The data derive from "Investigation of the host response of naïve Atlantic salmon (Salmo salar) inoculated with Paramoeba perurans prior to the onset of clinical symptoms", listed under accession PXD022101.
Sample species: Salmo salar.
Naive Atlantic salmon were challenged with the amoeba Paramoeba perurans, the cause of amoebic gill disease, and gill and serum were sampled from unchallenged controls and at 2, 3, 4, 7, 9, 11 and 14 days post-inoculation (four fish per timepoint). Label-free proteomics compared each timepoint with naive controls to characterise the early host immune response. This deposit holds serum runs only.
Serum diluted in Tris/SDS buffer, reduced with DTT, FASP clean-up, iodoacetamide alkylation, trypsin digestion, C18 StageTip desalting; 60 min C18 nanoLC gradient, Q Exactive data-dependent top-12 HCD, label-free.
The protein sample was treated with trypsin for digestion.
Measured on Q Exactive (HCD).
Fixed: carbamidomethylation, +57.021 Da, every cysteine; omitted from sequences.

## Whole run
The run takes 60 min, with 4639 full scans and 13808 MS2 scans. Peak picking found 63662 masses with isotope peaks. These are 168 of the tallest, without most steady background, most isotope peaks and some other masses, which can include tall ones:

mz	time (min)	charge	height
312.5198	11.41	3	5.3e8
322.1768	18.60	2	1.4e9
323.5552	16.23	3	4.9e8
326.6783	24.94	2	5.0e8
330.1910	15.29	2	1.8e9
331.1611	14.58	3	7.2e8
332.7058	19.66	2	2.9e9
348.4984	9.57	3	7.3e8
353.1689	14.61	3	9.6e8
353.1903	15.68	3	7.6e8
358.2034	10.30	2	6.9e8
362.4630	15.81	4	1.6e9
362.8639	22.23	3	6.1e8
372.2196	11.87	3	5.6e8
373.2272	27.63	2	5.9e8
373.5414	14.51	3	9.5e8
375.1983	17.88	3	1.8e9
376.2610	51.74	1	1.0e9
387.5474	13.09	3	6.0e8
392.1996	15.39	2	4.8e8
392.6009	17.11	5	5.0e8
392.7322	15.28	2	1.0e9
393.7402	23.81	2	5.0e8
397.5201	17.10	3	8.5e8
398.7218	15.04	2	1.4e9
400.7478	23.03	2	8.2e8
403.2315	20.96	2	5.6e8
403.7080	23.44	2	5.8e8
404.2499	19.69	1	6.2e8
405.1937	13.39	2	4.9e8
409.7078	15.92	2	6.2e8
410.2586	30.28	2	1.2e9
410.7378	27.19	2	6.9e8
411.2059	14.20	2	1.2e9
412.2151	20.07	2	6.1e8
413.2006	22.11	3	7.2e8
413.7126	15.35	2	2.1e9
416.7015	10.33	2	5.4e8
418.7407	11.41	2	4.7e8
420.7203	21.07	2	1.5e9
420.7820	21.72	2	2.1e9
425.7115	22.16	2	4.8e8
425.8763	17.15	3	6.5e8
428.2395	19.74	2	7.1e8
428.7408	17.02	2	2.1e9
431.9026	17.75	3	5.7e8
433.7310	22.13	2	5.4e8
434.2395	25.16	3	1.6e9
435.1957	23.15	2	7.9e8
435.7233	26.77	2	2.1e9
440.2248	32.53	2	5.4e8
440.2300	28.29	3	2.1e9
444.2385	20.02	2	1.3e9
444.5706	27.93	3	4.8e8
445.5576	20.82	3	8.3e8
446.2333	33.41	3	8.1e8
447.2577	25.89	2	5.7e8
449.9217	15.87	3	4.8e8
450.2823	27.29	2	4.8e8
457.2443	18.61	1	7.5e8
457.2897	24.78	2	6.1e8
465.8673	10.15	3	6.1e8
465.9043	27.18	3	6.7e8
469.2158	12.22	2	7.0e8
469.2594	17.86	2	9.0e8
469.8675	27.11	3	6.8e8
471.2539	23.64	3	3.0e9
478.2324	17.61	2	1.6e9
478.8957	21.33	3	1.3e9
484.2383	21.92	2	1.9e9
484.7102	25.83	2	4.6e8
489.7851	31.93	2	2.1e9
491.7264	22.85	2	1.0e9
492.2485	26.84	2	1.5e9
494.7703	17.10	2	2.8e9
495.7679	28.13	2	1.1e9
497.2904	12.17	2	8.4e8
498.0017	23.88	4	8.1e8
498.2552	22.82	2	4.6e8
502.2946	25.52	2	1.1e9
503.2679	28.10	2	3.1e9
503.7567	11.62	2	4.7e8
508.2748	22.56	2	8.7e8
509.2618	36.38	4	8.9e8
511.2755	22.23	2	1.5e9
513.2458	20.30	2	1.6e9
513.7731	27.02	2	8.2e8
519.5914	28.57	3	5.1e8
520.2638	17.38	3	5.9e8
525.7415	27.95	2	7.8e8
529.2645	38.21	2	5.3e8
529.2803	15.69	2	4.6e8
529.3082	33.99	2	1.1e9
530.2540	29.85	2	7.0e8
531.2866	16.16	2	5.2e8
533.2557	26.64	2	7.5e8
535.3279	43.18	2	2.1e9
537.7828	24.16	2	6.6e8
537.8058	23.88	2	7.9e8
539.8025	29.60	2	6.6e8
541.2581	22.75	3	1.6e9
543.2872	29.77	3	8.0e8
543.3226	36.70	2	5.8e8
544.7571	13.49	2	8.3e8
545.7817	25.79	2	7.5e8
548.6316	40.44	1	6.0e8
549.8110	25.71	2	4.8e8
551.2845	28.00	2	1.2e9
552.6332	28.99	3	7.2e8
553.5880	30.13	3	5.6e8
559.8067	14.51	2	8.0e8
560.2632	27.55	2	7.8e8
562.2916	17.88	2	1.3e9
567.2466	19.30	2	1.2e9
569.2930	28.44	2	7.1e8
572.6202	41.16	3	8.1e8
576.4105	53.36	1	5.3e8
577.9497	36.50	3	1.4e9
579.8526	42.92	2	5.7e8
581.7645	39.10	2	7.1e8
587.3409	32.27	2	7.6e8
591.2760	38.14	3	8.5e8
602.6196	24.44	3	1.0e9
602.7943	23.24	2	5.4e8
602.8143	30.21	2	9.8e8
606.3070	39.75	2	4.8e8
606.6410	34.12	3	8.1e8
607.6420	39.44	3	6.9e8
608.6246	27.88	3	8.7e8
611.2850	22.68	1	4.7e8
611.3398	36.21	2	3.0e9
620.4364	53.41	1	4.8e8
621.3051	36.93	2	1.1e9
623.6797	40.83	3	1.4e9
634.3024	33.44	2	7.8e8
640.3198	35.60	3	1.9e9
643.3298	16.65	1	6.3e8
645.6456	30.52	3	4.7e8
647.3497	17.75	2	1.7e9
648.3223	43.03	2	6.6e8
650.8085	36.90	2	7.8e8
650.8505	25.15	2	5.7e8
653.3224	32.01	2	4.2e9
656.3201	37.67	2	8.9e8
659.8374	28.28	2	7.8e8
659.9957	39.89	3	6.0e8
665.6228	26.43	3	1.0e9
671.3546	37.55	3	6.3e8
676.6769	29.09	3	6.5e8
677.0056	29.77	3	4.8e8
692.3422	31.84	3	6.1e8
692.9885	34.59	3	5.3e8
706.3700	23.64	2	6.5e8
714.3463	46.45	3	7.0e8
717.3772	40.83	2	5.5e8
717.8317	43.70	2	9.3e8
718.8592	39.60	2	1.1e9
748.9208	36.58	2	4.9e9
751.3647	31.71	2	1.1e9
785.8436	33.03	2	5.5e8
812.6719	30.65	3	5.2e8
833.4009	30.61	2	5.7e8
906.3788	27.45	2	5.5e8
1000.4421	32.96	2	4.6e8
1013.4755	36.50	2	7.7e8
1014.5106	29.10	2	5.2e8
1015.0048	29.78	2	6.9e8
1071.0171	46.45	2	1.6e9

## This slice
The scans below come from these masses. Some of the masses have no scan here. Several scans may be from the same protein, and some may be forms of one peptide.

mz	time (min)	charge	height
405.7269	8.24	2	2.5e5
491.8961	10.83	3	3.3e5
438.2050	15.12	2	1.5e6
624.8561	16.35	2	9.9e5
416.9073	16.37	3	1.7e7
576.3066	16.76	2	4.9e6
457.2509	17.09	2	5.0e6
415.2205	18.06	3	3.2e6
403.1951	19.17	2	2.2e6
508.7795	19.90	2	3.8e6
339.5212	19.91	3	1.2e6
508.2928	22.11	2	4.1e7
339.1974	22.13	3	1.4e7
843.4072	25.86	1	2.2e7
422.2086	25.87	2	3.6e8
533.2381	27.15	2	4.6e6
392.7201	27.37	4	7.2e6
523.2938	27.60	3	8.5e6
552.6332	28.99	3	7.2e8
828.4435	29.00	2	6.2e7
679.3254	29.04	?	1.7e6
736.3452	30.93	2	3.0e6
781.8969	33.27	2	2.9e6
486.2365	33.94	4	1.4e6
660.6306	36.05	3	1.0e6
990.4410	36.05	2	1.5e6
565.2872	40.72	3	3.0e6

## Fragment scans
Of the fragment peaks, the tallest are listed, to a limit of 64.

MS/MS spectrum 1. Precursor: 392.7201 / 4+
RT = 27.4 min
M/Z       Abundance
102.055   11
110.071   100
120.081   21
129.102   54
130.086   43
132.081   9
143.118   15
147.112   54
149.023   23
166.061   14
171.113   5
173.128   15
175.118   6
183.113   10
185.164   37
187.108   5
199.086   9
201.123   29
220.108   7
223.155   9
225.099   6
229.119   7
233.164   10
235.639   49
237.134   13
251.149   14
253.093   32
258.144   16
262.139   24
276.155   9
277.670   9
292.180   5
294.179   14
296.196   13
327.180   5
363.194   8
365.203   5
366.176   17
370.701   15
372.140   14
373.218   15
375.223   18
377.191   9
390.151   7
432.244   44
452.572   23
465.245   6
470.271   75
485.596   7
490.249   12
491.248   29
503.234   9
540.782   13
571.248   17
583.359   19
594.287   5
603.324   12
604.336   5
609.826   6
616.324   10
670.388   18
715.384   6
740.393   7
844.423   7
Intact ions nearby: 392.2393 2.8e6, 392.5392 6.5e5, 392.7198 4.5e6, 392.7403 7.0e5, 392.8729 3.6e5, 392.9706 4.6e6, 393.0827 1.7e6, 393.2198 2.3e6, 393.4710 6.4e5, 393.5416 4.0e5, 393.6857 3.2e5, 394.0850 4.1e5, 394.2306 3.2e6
First choice: LVHDHLLHLDVEK
Est. probability: 99%
Competing matches: none found
Matched peaks: 102.055 imm(E), 110.071 imm(H), 129.102 y(1)-H2O, 130.086 y(1)-NH3, 147.112 y(1), 185.164 a(2), 258.144 y(2)-H2O, 276.155 y(2), 366.176 int DHL, 370.701 y(6)²⁺, 375.223 y(3), 390.151 int HDH, 452.572 y(11)³⁺, 465.245 b(4), 485.596 y(12)³⁺, 490.249 y(4), 503.234 int HDHL, 609.826 y(10)²⁺, 715.384 b(6), 740.393 y(6)

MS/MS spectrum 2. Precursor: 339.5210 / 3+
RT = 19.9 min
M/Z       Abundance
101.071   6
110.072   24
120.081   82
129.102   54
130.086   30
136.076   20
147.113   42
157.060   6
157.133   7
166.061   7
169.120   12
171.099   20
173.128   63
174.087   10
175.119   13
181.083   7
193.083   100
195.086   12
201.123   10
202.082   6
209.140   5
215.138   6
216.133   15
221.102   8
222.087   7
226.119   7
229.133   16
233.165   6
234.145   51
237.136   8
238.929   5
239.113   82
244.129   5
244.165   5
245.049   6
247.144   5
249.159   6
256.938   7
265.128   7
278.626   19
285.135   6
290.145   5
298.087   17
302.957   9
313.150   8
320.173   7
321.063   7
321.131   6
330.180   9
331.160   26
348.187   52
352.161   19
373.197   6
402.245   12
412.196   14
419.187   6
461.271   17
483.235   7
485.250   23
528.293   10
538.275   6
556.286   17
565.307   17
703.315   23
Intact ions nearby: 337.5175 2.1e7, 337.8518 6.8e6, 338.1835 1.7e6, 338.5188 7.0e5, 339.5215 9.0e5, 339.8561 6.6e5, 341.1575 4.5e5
First choice: THVFAINSK
Est. probability: 99%
Competing matches: none found
Matched peaks: 110.072 imm(H), 120.081 imm(F), 129.102 y(1)-H2O, 130.086 y(1)-NH3, 147.113 y(1), 174.087 int NS-CO, 202.082 int NS, 209.140 int HV-CO, 216.133 y(2)-H2O, 221.102 b(2)-H2O, 234.145 y(2), 237.136 int HV, 239.113 b(2), 247.144 int VF, 320.173 b(3)-H2O, 330.180 y(3)-H2O, 331.160 y(3)-NH3, 348.187 y(3), 461.271 y(4), 485.250 b(4), 528.293 a(5), 538.275 b(5)-H2O, 556.286 b(5)

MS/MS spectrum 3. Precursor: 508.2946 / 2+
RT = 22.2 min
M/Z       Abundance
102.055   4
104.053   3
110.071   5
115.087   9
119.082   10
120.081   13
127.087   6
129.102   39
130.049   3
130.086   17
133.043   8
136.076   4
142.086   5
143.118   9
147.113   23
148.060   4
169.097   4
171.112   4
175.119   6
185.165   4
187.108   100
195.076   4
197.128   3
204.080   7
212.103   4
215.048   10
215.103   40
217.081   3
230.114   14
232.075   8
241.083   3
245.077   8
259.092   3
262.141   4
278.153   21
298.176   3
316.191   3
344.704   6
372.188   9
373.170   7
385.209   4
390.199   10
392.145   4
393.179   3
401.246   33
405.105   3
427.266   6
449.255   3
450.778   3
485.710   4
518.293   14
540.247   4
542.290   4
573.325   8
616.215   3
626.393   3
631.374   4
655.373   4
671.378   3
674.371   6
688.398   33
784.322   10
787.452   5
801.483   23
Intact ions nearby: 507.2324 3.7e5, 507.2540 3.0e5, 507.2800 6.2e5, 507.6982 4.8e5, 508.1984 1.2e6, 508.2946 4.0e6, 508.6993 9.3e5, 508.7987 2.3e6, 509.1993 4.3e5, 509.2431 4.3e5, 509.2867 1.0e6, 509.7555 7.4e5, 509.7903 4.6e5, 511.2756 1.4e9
First choice: DVLGLKQDK
Est. probability: 99%
Competing matches: none found
Matched peaks: 129.102 y(1)-H2O, 130.086 y(1)-NH3, 143.118 int LG-CO, 147.113 y(1), 171.112 int LG, 187.108 a(2), 215.103 b(2), 262.141 y(2), 316.191 y(5)²⁺, 344.704 y(6)²⁺, 372.188 y(3)-H2O, 373.170 y(3)-NH3, 385.209 b(4), 390.199 y(3), 401.246 y(7)²⁺, 427.266 int GLKQ, 450.778 y(8)²⁺, 518.293 y(4), 626.393 b(6), 631.374 y(5), 671.378 y(6)-NH3, 688.398 y(6), 801.483 y(7)

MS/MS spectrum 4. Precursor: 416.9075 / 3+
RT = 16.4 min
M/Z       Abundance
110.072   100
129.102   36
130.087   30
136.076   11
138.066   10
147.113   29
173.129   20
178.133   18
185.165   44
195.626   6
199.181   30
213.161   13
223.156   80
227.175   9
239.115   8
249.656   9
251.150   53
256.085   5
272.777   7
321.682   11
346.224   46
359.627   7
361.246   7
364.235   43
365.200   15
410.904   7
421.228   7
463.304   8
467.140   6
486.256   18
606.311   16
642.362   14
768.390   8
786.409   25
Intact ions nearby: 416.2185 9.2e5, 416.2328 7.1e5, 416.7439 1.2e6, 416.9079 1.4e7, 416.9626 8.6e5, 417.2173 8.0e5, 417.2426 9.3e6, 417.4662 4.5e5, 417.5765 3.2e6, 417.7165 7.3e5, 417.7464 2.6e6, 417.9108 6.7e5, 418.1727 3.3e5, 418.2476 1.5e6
First choice: HILVGSGSHTLK
Est. probability: 99%
Competing matches: none found
Matched peaks: 110.072 imm(H), 129.102 y(1)-H2O, 130.087 y(1)-NH3, 147.113 y(1), 185.165 int LV-CO, 199.181 int IL-CO, 213.161 int LV, 223.156 a(2), 227.175 int IL, 239.115 int HT, 249.656 y(4)²⁺, 251.150 b(2), 321.682 y(6)²⁺, 346.224 b(3)-H2O, 361.246 y(3), 364.235 b(3), 365.200 y(7)²⁺, 410.904 prec-H2O³⁺, 463.304 b(4), 486.256 b(10)-H2O²⁺, 642.362 y(6), 786.409 y(8)

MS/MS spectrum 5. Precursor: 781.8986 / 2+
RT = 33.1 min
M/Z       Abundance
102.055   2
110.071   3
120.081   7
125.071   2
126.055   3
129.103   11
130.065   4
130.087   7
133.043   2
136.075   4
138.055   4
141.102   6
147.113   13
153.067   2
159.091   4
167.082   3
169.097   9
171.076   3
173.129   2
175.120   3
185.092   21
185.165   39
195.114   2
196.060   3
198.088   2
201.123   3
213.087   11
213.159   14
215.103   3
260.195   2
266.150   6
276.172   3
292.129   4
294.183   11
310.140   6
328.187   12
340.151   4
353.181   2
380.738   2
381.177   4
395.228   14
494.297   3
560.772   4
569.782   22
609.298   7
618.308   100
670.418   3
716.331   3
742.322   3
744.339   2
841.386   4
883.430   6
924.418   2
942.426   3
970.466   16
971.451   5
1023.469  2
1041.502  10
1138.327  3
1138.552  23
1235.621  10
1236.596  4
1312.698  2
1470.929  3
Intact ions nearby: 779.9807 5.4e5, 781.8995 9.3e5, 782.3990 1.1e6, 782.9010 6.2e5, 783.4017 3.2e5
First choice: LVDPPASGSNMVTFK
Est. probability: 99%
Competing matches: none found
Matched peaks: 120.081 imm(F), 129.103 y(1)-H2O, 130.087 y(1)-NH3, 141.102 int PA-CO, 147.113 y(1), 169.097 int PA, 173.129 int VT-CO, 185.092 int DP-CO, 185.165 a(2), 195.114 int PP, 201.123 int VT, 213.087 int DP, 213.159 b(2), 215.103 int VD, 266.150 int PPA, 276.172 y(2)-H2O, 294.183 y(2), 310.140 int DPP, 328.187 b(3), 353.181 int PPAS, 381.177 int DPPA, 395.228 y(3), 494.297 y(4), 560.772 y(11)-H2O²⁺, 569.782 y(11)²⁺, 609.298 y(12)-H2O²⁺, 618.308 y(12)²⁺, 883.430 y(8), 970.466 y(9), 1041.502 y(10), 1138.552 y(11)

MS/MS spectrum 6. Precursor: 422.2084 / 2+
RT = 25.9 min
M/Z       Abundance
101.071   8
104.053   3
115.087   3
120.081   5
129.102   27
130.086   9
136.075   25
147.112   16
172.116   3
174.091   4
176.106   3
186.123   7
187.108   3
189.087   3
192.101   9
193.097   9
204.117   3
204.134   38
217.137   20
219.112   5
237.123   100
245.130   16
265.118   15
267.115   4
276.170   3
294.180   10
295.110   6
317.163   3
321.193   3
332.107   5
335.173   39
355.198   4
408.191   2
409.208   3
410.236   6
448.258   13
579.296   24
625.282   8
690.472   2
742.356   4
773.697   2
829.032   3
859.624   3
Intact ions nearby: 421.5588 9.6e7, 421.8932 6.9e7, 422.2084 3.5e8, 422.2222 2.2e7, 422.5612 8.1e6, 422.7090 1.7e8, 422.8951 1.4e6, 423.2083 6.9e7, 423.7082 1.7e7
First choice: TYMIMGK
Est. probability: 99%
Competing matches: none found
Matched peaks: 104.053 imm(M), 129.102 y(1)-H2O, 130.086 y(1)-NH3, 136.075 imm(Y), 147.112 y(1), 186.123 y(2)-H2O, 187.108 y(2)-NH3, 204.134 y(2), 217.137 int MI-CO, 237.123 a(2), 245.130 int MI, 265.118 b(2), 267.115 int YM-CO, 295.110 int YM, 317.163 y(3)-H2O, 335.173 y(3), 408.191 int YMI, 448.258 y(4), 579.296 y(5), 742.356 y(6)

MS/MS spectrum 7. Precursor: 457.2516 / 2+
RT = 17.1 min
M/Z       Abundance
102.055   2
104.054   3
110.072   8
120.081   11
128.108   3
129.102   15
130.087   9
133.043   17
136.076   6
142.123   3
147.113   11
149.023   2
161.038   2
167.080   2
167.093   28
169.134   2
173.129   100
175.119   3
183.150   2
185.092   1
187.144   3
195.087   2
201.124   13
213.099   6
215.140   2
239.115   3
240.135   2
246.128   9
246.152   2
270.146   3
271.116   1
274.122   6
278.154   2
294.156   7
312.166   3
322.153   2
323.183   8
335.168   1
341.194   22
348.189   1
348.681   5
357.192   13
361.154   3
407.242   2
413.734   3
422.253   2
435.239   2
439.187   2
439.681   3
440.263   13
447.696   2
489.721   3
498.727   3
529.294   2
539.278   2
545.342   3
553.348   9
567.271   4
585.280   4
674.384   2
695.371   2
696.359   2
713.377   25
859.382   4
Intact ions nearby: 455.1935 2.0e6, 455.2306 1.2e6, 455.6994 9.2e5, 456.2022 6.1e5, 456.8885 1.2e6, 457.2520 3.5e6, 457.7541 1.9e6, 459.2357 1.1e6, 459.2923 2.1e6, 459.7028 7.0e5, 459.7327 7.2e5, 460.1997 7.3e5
First choice: TVCLPPAR
Est. probability: 99%
Competing matches: none found
Matched peaks: 133.043 imm(C(cam)), 173.129 a(2), 175.119 y(1), 201.124 b(2), 246.128 int CL-CO, 274.122 int CL, 348.681 y(6)-NH3²⁺, 357.192 y(6)²⁺, 361.154 b(3), 422.253 y(4)-H2O, 440.263 y(4), 553.348 y(5), 713.377 y(6)

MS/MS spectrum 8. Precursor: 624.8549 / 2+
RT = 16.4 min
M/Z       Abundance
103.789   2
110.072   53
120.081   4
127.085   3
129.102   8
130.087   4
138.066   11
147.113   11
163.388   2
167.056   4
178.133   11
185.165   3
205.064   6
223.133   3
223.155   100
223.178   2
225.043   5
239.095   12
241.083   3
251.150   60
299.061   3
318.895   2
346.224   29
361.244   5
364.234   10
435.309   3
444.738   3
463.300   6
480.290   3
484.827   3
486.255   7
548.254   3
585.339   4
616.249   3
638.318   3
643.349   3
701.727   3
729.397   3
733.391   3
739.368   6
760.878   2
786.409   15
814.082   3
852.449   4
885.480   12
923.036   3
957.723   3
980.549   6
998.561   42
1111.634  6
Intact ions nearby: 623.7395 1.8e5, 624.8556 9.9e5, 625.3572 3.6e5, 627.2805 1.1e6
The same neutral mass as scan 4, at another charge and at about the same time. Shared peaks include scan 4's b(2), b(3), b(4), y(1), y(3) and y(8).
First choice: HILVGSGSHTLK
Est. probability: 99%
Competing matches: none found
Matched peaks: 110.072 imm(H), 129.102 y(1)-H2O, 130.087 y(1)-NH3, 147.113 y(1), 223.155 a(2), 251.150 b(2), 346.224 b(3)-H2O, 361.244 y(3), 364.234 b(3), 435.309 a(4), 444.738 b(9)²⁺, 463.300 b(4), 480.290 y(4)-H2O, 486.255 b(10)-H2O²⁺, 585.339 y(5), 733.391 b(8)-H2O, 786.409 y(8), 885.480 y(9), 980.549 y(10)-H2O, 998.561 y(10)

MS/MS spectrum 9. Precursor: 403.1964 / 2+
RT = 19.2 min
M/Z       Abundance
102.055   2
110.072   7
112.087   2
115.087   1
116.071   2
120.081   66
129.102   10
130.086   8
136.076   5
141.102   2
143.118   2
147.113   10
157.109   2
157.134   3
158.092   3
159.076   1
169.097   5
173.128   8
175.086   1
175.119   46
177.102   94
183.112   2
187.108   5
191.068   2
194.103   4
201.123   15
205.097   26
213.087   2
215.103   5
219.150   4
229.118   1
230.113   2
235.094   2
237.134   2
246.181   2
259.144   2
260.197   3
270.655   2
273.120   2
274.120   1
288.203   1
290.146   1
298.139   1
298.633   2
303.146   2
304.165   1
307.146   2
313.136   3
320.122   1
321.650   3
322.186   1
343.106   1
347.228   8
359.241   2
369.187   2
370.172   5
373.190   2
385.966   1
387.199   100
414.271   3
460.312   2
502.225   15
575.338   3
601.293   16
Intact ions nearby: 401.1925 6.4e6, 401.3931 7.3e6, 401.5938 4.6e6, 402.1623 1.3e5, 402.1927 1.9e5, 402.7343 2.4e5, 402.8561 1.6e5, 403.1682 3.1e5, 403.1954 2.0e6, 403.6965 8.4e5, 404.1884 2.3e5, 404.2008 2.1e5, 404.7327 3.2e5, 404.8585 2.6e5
First choice: GFVDPDR
Est. probability: 99%
Competing matches: none found
Matched peaks: 112.087 imm(R-NH3), 120.081 imm(F), 157.109 y(1)-H2O, 158.092 y(1)-NH3, 175.119 y(1), 177.102 a(2), 187.108 int VD-CO, 205.097 b(2), 213.087 int DP, 215.103 int VD, 273.120 y(2)-NH3, 290.146 y(2), 304.165 b(3), 369.187 y(3)-H2O, 370.172 y(3)-NH3, 387.199 y(3), 502.225 y(4), 601.293 y(5)

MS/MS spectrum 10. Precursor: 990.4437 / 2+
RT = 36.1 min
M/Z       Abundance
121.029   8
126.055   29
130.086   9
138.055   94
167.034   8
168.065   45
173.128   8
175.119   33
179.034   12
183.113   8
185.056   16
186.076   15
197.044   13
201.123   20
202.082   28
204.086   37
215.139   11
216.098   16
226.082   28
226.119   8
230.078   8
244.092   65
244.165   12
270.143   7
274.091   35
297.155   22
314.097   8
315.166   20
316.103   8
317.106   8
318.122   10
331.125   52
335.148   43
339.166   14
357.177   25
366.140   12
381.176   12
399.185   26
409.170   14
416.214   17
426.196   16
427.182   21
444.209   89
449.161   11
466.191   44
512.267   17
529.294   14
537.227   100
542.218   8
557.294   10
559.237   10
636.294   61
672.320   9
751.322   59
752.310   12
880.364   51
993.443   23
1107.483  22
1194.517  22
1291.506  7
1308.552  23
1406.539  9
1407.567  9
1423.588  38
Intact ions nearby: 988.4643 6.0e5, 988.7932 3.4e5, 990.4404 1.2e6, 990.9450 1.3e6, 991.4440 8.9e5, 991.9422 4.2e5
First choice: LSNEIDNSNLEDVAMCR
Est. probability: 99%
Competing matches: none found
Matched peaks: 173.128 a(2), 175.119 y(1), 183.113 b(2)-H2O, 201.123 b(2), 202.082 int SN, 216.098 int NE-CO, 226.082 int NE-H2O, 230.078 int DN, 244.092 int NE, 297.155 b(3)-H2O, 315.166 b(3), 317.106 int DNS, 318.122 y(2)-NH3, 331.125 int SNE, 335.148 y(2), 339.166 int NEI-H2O, 357.177 int NEI, 416.214 a(4), 426.196 b(4)-H2O, 427.182 b(4)-NH3, 444.209 b(4), 449.161 y(3)-NH3, 466.191 y(3), 529.294 a(5), 537.227 y(4), 557.294 b(5), 636.294 y(5), 672.320 b(6), 751.322 y(6), 880.364 y(7), 993.443 y(8), 1107.483 y(9), 1194.517 y(10), 1308.552 y(11), 1423.588 y(12)

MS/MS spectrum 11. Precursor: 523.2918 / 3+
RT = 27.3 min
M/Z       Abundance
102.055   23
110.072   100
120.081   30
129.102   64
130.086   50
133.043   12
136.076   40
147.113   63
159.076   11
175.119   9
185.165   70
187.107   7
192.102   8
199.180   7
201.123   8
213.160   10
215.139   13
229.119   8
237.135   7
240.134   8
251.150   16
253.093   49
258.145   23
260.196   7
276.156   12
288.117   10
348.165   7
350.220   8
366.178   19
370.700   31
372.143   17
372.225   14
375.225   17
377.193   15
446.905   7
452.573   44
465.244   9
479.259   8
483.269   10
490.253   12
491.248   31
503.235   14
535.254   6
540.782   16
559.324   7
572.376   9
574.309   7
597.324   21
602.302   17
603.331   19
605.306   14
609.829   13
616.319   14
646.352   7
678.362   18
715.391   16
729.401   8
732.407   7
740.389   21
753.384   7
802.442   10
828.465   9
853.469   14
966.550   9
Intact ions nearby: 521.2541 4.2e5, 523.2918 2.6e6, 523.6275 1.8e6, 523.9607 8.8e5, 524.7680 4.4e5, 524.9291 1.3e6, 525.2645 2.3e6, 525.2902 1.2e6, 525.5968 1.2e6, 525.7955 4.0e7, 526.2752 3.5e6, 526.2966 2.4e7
The same neutral mass as scan 1, in a different charge state and at about the same time. Recurring here: scan 1's y(1), y(2), y(3), y(4), y(6), y(6)²⁺, y(10)²⁺ and y(11)³⁺.
First choice: LVHDHLLHLDVEK
Est. probability: 99%
Competing matches: none found
Matched peaks: 102.055 imm(E), 110.072 imm(H), 129.102 y(1)-H2O, 130.086 y(1)-NH3, 147.113 y(1), 185.165 a(2), 201.123 int LD-CO, 213.160 b(2), 229.119 int LD, 237.135 int VH, 251.150 int HL, 253.093 int HD, 258.145 y(2)-H2O, 276.156 y(2), 350.220 b(3), 366.178 int DHL, 370.700 y(6)²⁺, 375.225 y(3), 452.573 y(11)³⁺, 465.244 b(4), 479.259 int DHLL, 483.269 b(8)²⁺, 490.253 y(4), 503.235 int HDHL, 574.309 a(5), 597.324 b(10)²⁺, 602.302 b(5), 603.331 y(5), 609.829 y(10)²⁺, 678.362 y(11)²⁺, 715.391 b(6), 740.389 y(6), 828.465 b(7), 853.469 y(7), 966.550 y(8)

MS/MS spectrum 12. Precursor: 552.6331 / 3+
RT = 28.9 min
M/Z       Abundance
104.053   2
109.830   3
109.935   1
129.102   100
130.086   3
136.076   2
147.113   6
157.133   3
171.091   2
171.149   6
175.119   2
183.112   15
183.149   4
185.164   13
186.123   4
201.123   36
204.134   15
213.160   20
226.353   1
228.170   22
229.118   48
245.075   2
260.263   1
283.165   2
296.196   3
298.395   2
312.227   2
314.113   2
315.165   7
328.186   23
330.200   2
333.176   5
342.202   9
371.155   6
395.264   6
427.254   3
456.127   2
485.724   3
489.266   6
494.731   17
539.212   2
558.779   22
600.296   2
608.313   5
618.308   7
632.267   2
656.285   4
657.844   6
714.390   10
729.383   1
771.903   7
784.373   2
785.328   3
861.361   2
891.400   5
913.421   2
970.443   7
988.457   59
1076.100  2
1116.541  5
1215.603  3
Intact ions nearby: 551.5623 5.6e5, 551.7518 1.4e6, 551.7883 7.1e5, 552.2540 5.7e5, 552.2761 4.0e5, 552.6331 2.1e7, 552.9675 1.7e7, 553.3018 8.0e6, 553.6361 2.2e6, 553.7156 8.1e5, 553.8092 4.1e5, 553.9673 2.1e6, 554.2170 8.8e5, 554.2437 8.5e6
First choice: IDLVVKPGTDEGVEGK
Est. probability: 99%
Competing matches: none found
Matched peaks: 129.102 y(1)-H2O, 130.086 y(1)-NH3, 147.113 y(1), 185.164 int LV-CO, 186.123 y(2)-H2O, 201.123 a(2), 204.134 y(2), 213.160 int LV, 228.170 int VK, 229.118 b(2), 245.075 int DE, 312.227 int LVV, 315.165 y(3)-H2O, 328.186 int DLV, 333.176 y(3), 342.202 b(3), 371.155 int PGTD, 427.254 int DLVV, 485.724 y(10)-H2O²⁺, 489.266 y(5), 494.731 y(10)²⁺, 558.779 y(11)²⁺, 600.296 y(6)-H2O, 608.313 y(12)²⁺, 618.308 y(6), 657.844 y(13)²⁺, 714.390 y(14)²⁺, 771.903 y(15)²⁺, 891.400 y(9), 970.443 y(10)-H2O, 988.457 y(10), 1116.541 y(11)

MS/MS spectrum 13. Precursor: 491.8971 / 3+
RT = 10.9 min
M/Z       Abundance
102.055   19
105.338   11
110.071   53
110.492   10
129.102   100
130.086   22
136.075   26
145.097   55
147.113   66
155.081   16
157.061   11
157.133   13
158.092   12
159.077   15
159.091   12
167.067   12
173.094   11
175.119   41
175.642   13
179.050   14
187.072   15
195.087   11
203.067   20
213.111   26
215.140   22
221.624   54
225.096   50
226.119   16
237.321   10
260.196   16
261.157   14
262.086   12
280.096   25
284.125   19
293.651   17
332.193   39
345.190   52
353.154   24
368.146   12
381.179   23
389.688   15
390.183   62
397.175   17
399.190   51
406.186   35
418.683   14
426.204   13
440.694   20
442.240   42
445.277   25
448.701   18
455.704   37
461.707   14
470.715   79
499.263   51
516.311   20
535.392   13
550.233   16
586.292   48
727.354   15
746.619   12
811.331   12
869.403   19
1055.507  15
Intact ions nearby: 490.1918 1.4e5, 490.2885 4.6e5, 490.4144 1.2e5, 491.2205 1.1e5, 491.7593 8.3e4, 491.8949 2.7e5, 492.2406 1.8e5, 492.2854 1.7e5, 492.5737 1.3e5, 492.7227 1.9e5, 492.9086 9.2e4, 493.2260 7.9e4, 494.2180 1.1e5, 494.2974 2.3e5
First choice: SHQAGSAGDM[+15.9949]ALANK
Est. probability: 99%
Competing matches: none found
Matched peaks: 110.071 imm(H), 129.102 y(1)-H2O, 130.086 y(1)-NH3, 147.113 y(1), 225.096 b(2), 261.157 y(2), 332.193 y(3), 353.154 b(3), 381.179 y(7)-NH3²⁺, 389.688 y(7)²⁺, 406.186 b(4)-H2O, 445.277 y(4), 516.311 y(5), 550.233 b(6)-H2O, 811.331 b(9)

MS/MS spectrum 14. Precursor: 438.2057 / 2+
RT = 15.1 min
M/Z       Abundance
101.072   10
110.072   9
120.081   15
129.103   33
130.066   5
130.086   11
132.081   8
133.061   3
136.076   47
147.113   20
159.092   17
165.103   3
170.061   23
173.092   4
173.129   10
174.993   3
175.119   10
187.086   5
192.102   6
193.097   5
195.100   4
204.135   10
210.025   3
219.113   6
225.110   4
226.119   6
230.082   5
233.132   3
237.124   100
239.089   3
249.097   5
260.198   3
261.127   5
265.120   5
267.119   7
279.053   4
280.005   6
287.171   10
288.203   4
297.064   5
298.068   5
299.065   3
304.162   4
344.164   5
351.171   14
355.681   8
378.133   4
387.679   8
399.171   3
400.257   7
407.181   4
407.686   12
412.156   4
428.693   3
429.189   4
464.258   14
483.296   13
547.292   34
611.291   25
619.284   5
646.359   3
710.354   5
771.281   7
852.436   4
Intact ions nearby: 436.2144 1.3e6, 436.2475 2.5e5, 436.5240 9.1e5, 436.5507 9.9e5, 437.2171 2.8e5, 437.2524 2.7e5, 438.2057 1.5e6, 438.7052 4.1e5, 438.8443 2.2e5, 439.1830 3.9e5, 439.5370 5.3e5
Compared with scan 6, the neutral mass is about 31.99 Da heavier. Recurring here: scan 6's b(2), y(1) and y(2). Shifted by that mass: that scan's y(5) to 611.291.
First choice: TYM[+15.9949]IM[+15.9949]GK
Est. probability: 99%
Competing matches: none found
Matched peaks: 129.103 y(1)-H2O, 130.086 y(1)-NH3, 136.076 imm(Y), 147.113 y(1), 204.135 y(2), 233.132 int M[+15.9949]I-CO, 237.124 a(2), 261.127 int M[+15.9949]I, 265.120 b(2), 287.171 y(3)-CH4SO, 351.171 y(3), 355.681 y(6)-CH4SO²⁺, 387.679 y(6)²⁺, 400.257 y(4)-CH4SO, 412.156 b(3), 464.258 y(4), 547.292 y(5)-CH4SO, 611.291 y(5), 710.354 y(6)-CH4SO

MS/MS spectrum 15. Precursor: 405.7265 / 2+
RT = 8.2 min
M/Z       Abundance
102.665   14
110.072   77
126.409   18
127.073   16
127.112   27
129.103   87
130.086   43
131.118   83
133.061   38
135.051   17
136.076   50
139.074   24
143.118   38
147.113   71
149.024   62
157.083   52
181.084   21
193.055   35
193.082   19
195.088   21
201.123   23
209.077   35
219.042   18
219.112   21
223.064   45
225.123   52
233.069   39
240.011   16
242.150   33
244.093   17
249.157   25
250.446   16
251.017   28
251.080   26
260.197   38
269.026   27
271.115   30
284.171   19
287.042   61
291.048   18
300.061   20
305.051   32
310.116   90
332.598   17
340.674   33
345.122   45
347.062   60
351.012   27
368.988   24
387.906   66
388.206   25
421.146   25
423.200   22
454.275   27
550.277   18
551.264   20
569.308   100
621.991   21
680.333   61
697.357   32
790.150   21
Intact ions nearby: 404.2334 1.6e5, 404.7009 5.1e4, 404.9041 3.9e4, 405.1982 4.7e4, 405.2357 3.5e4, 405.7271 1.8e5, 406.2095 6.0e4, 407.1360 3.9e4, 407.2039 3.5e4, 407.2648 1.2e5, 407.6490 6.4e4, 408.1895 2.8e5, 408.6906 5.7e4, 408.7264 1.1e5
First choice: LQDGHIK
Est. probability: 98%
Competing matches: none found
Matched peaks: 110.072 imm(H), 129.103 y(1)-H2O, 130.086 y(1)-NH3, 147.113 y(1), 225.123 b(2)-NH3, 242.150 b(2), 260.197 y(2), 310.116 int DGH, 340.674 y(6)-NH3²⁺, 423.200 int DGHI, 454.275 y(4), 551.264 b(5), 569.308 y(5), 680.333 y(6)-NH3, 697.357 y(6)

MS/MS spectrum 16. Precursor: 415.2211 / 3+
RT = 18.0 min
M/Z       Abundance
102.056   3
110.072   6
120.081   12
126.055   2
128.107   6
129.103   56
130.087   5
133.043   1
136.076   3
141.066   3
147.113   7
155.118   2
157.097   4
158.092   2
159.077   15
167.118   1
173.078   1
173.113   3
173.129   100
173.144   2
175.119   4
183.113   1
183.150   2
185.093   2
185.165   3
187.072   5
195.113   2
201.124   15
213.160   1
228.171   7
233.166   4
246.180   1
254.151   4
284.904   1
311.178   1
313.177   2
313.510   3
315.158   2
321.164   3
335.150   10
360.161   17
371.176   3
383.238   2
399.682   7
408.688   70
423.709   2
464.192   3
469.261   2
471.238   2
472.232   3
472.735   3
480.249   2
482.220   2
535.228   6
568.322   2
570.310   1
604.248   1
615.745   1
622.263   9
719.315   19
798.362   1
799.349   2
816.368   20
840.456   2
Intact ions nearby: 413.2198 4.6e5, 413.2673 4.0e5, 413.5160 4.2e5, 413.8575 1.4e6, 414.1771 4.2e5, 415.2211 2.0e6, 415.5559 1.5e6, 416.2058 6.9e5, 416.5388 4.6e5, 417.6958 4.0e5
First choice: SLVKPPSAECR
Est. probability: 99%
Competing matches: none found
Matched peaks: 102.056 imm(E), 133.043 imm(C(cam)), 141.066 int SA-H2O, 157.097 int PS-CO, 158.092 y(1)-NH3, 159.077 int SA, 167.118 int PP-CO, 173.129 a(2), 175.119 y(1), 183.113 b(2)-H2O, 185.093 int PS, 185.165 int LV-CO, 195.113 int PP, 201.124 b(2), 213.160 int LV, 228.171 int VK, 335.150 y(2), 360.161 y(6)²⁺, 399.682 y(7)-H2O²⁺, 408.688 y(7)²⁺, 464.192 y(3), 472.735 y(8)²⁺, 535.228 y(4), 604.248 y(5)-H2O, 622.263 y(5), 719.315 y(6), 798.362 y(7)-H2O, 799.349 y(7)-NH3, 816.368 y(7)

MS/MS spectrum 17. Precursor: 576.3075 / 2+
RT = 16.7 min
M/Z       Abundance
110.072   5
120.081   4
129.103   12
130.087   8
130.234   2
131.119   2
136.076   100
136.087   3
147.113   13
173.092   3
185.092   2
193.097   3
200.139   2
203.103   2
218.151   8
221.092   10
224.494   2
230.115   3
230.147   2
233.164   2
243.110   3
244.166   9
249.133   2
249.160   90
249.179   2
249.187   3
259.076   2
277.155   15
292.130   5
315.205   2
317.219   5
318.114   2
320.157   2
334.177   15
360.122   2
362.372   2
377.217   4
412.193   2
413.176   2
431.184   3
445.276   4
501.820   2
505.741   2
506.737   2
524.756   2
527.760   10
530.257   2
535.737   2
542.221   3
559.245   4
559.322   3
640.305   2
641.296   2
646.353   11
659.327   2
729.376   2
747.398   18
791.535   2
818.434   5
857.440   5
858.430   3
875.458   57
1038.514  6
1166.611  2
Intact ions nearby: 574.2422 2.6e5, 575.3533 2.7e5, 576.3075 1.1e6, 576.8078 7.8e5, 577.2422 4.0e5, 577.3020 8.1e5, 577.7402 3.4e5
First choice: LYGATSNQVAK
Est. probability: 99%
Competing matches: none found
Matched peaks: 129.103 y(1)-H2O, 130.087 y(1)-NH3, 136.076 imm(Y), 147.113 y(1), 173.092 int AT, 193.097 int YG-CO, 200.139 y(2)-H2O, 218.151 y(2), 221.092 int YG, 230.115 int GAT, 243.110 int NQ, 249.160 a(2), 277.155 b(2), 292.130 int YGA, 317.219 y(3), 334.177 b(3), 445.276 y(4), 559.322 y(5), 646.353 y(6), 747.398 y(7), 818.434 y(8), 857.440 y(9)-H2O, 858.430 y(9)-NH3, 875.458 y(9), 1038.514 y(10)

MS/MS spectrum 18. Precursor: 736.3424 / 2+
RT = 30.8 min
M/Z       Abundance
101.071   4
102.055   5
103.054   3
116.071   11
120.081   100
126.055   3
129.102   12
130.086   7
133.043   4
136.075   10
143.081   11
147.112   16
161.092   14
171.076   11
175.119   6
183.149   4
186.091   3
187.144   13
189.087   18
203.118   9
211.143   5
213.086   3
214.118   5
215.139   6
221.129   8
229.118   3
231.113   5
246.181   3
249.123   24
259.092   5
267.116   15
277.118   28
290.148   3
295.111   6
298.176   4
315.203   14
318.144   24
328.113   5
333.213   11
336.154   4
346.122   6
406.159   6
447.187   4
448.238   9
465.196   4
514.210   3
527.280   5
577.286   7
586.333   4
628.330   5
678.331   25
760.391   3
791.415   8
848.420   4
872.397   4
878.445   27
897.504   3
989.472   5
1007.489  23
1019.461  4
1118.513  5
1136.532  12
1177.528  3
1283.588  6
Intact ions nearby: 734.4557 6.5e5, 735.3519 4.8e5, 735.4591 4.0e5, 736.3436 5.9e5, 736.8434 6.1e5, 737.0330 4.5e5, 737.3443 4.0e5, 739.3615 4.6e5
First choice: STFEESITEDSVK
Est. probability: 99%
Competing matches: none found
Matched peaks: 102.055 imm(E), 120.081 imm(F), 129.102 y(1)-H2O, 130.086 y(1)-NH3, 147.112 y(1), 161.092 a(2), 171.076 b(2)-H2O, 187.144 int IT-CO, 189.087 b(2), 215.139 int IT, 221.129 int TF-CO, 231.113 int TF-H2O, 246.181 y(2), 249.123 int TF, 259.092 int EE, 277.118 int FE, 315.203 y(3)-H2O, 318.144 b(3)-H2O, 328.113 int EES-H2O, 333.213 y(3), 336.154 b(3), 346.122 int EES, 406.159 int FEE, 447.187 b(4)-H2O, 448.238 y(4), 465.196 b(4), 577.286 y(5), 678.331 y(6), 791.415 y(7), 878.445 y(8), 989.472 y(9)-H2O, 1007.489 y(9), 1118.513 y(10)-H2O, 1136.532 y(10), 1283.588 y(11)

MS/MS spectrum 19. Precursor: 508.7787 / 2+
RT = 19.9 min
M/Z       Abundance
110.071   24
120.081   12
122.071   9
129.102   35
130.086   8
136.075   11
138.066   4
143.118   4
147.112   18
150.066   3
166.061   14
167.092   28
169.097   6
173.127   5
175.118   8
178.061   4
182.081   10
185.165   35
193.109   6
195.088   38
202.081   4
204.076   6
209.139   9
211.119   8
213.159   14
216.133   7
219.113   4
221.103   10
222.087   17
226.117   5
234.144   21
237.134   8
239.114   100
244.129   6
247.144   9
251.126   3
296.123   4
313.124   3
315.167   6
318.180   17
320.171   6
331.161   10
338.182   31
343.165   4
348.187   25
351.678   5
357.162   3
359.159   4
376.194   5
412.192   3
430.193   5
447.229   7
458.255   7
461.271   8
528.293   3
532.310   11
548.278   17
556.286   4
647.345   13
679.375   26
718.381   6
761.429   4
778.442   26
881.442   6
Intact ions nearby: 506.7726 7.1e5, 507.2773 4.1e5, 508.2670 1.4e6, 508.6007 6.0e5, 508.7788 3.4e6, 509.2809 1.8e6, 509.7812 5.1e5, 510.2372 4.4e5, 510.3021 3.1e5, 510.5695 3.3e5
The same neutral mass as scan 2, in a different charge state and at about the same time. Shared peaks include scan 2's b(2), b(5), y(1), y(2), y(3) and y(4).
First choice: THVFAINSK
Est. probability: 99%
Competing matches: none found
Matched peaks: 110.071 imm(H), 120.081 imm(F), 129.102 y(1)-H2O, 130.086 y(1)-NH3, 147.112 y(1), 202.081 int NS, 209.139 int HV-CO, 211.119 a(2), 216.133 y(2)-H2O, 219.113 int FA, 221.103 b(2)-H2O, 234.144 y(2), 237.134 int HV, 239.114 b(2), 247.144 int VF, 315.167 int INS, 318.180 int VFA, 320.171 b(3)-H2O, 331.161 y(3)-NH3, 338.182 b(3), 348.187 y(3), 458.255 y(8)²⁺, 461.271 y(4), 528.293 a(5), 532.310 y(5), 556.286 b(5), 679.375 y(6), 778.442 y(7)

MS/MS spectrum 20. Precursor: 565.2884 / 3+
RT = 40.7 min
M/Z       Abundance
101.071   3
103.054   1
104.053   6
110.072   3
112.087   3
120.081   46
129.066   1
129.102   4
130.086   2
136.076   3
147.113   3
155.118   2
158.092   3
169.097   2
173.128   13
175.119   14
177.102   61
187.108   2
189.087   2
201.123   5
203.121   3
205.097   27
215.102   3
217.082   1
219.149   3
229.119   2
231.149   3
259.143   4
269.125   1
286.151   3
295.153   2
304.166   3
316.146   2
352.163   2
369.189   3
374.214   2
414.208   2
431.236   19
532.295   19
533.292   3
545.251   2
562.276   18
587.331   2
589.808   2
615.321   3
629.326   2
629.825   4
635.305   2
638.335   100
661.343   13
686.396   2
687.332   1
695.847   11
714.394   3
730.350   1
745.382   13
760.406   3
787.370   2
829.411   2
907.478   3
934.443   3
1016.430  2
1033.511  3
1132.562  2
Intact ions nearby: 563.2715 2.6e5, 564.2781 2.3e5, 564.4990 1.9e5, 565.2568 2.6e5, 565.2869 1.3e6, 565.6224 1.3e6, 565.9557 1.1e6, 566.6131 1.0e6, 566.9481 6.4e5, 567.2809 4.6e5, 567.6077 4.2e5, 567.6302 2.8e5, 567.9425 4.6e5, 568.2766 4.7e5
Relative to scan 9, this peptide measures about 888.47 Da heavier. Recurring here: that scan's b(2), b(3) and y(1).
First choice: GFVDPDRFVVMGAQR
Est. probability: 99%
Competing matches: none found
Matched peaks: 101.071 imm(Q), 104.053 imm(M), 112.087 imm(R-NH3), 120.081 imm(F), 129.066 int GA, 158.092 y(1)-NH3, 175.119 y(1), 177.102 a(2), 187.108 int VD-CO, 205.097 b(2), 215.102 int VD, 286.151 b(3)-H2O, 304.166 b(3), 369.189 int PDR, 374.214 y(3), 414.208 y(4)-NH3, 431.236 y(4), 532.295 y(9)²⁺, 545.251 y(5)-NH3, 562.276 y(5), 589.808 y(10)²⁺, 615.321 int PDRFV, 629.326 y(11)-H2O²⁺, 629.825 y(11)-NH3²⁺, 638.335 y(11)²⁺, 661.343 y(6), 687.332 b(13)-H2O²⁺, 695.847 y(12)²⁺, 714.394 int PDRFVV, 745.382 y(13)²⁺, 760.406 y(7), 787.370 b(7), 907.478 y(8), 934.443 b(8), 1033.511 b(9)

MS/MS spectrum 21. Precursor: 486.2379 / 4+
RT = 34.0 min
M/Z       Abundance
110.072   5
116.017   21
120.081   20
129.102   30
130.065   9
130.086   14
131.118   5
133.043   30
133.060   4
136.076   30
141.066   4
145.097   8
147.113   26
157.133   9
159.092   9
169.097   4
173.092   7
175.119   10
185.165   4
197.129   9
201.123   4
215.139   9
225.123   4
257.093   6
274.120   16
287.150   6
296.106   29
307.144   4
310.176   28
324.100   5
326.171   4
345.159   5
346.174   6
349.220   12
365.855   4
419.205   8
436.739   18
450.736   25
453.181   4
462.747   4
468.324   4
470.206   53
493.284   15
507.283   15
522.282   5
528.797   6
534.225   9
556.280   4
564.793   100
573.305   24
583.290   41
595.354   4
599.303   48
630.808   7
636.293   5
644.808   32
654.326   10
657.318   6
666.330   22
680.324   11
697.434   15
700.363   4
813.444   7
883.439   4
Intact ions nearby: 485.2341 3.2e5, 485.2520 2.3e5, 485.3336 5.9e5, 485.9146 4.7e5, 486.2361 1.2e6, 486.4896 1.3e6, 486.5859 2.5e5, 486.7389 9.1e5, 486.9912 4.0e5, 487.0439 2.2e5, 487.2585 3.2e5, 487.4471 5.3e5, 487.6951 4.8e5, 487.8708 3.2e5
First choice: FRDDRPLIDCAICYK
Est. probability: 99%
Competing matches: none found
Matched peaks: 120.081 imm(F), 129.102 y(1)-H2O, 130.086 y(1)-NH3, 133.043 imm(C(cam)), 136.076 imm(Y), 147.113 y(1), 274.120 int IC, 287.150 b(2)-NH3, 296.106 int CY-CO, 310.176 y(2), 324.100 int CY, 345.159 int CAI, 419.205 b(3), 450.736 b(7)²⁺, 453.181 y(3)-NH3, 470.206 y(3), 507.283 b(8)²⁺, 534.225 b(4), 556.280 b(9)-NH3²⁺, 564.793 b(9)²⁺, 583.290 y(4), 636.293 b(10)-NH3²⁺, 644.808 b(10)²⁺, 654.326 y(5), 680.324 b(11)²⁺, 883.439 b(7)-NH3

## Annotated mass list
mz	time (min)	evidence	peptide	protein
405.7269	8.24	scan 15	LQDGHIK	Multiple inositol polyphosphate phosphatase 1 (A0A1S3N460)
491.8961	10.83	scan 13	SHQAGSAGDM[+15.9949]ALANK	tfr1a
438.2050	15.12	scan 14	TYM[+15.9949]IM[+15.9949]GK	Complement C3 (A0A1S3QRL5)
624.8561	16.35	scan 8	HILVGSGSHTLK	tfr1a
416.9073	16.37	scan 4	HILVGSGSHTLK	tfr1a
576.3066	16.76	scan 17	LYGATSNQVAK	tfr1a
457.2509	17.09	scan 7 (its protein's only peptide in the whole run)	TVCLPPAR	plaub (rests on one peptide)
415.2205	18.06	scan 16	SLVKPPSAECR	Multiple inositol polyphosphate phosphatase 1 (A0A1S3N460)
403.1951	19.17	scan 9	GFVDPDR	tfr1a
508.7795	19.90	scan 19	THVFAINSK	tfr1a
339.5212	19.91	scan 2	THVFAINSK	tfr1a
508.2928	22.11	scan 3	DVLGLKQDK	Complement C3 (A0A1S3QRL5)
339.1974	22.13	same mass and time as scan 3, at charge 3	DVLGLKQDK	Complement C3 (A0A1S3QRL5)
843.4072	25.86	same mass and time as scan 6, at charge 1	TYMIMGK	Complement C3 (A0A1S3QRL5)
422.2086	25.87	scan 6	TYMIMGK	Complement C3 (A0A1S3QRL5)
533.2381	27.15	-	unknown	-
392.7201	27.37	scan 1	LVHDHLLHLDVEK	tfr1a
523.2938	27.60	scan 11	LVHDHLLHLDVEK	tfr1a
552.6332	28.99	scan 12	IDLVVKPGTDEGVEGK	Complement C3 (A0A1S3QRL5)
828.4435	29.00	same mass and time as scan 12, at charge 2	IDLVVKPGTDEGVEGK	Complement C3 (A0A1S3QRL5)
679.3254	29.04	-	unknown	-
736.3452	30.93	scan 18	STFEESITEDSVK	tfr1a
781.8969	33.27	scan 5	LVDPPASGSNMVTFK	tfr1a
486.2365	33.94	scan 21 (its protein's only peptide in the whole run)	FRDDRPLIDCAICYK	Retinoic acid receptor responder protein 2 (A0A1S3Q8W9) (rests on one peptide)
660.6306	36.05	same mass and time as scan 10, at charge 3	LSNEIDNSNLEDVAMCR	tfr1a
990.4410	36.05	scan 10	LSNEIDNSNLEDVAMCR	tfr1a
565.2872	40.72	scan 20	GFVDPDRFVVMGAQR	tfr1a

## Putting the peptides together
- Scans 1, 2, 4, 5, 8, 9, 10, 11, 13, 17, 18, 19 and 20: 10 peptides of Transferrin receptor protein 1 (tfr1a, A0A1S3QWQ7). These scans cover residues 111-123, 159-173, 194-208, 393-407, 579-589, 605-617, 624-632, 667-683 and 710-721 of its 771 residues.
- Scans 3, 6, 12 and 14: 3 peptides of Complement C3 (LOC106595495, A0A1S3QRL5). These scans cover residues 1562-1577 and 1589-1604 of its 1664 residues.
- Scans 15 and 16: 2 peptides of Multiple inositol polyphosphate phosphatase 1 (LOC106577007, A0A1S3N460). These scans cover residues 64-74 and 161-167 of its 467 residues.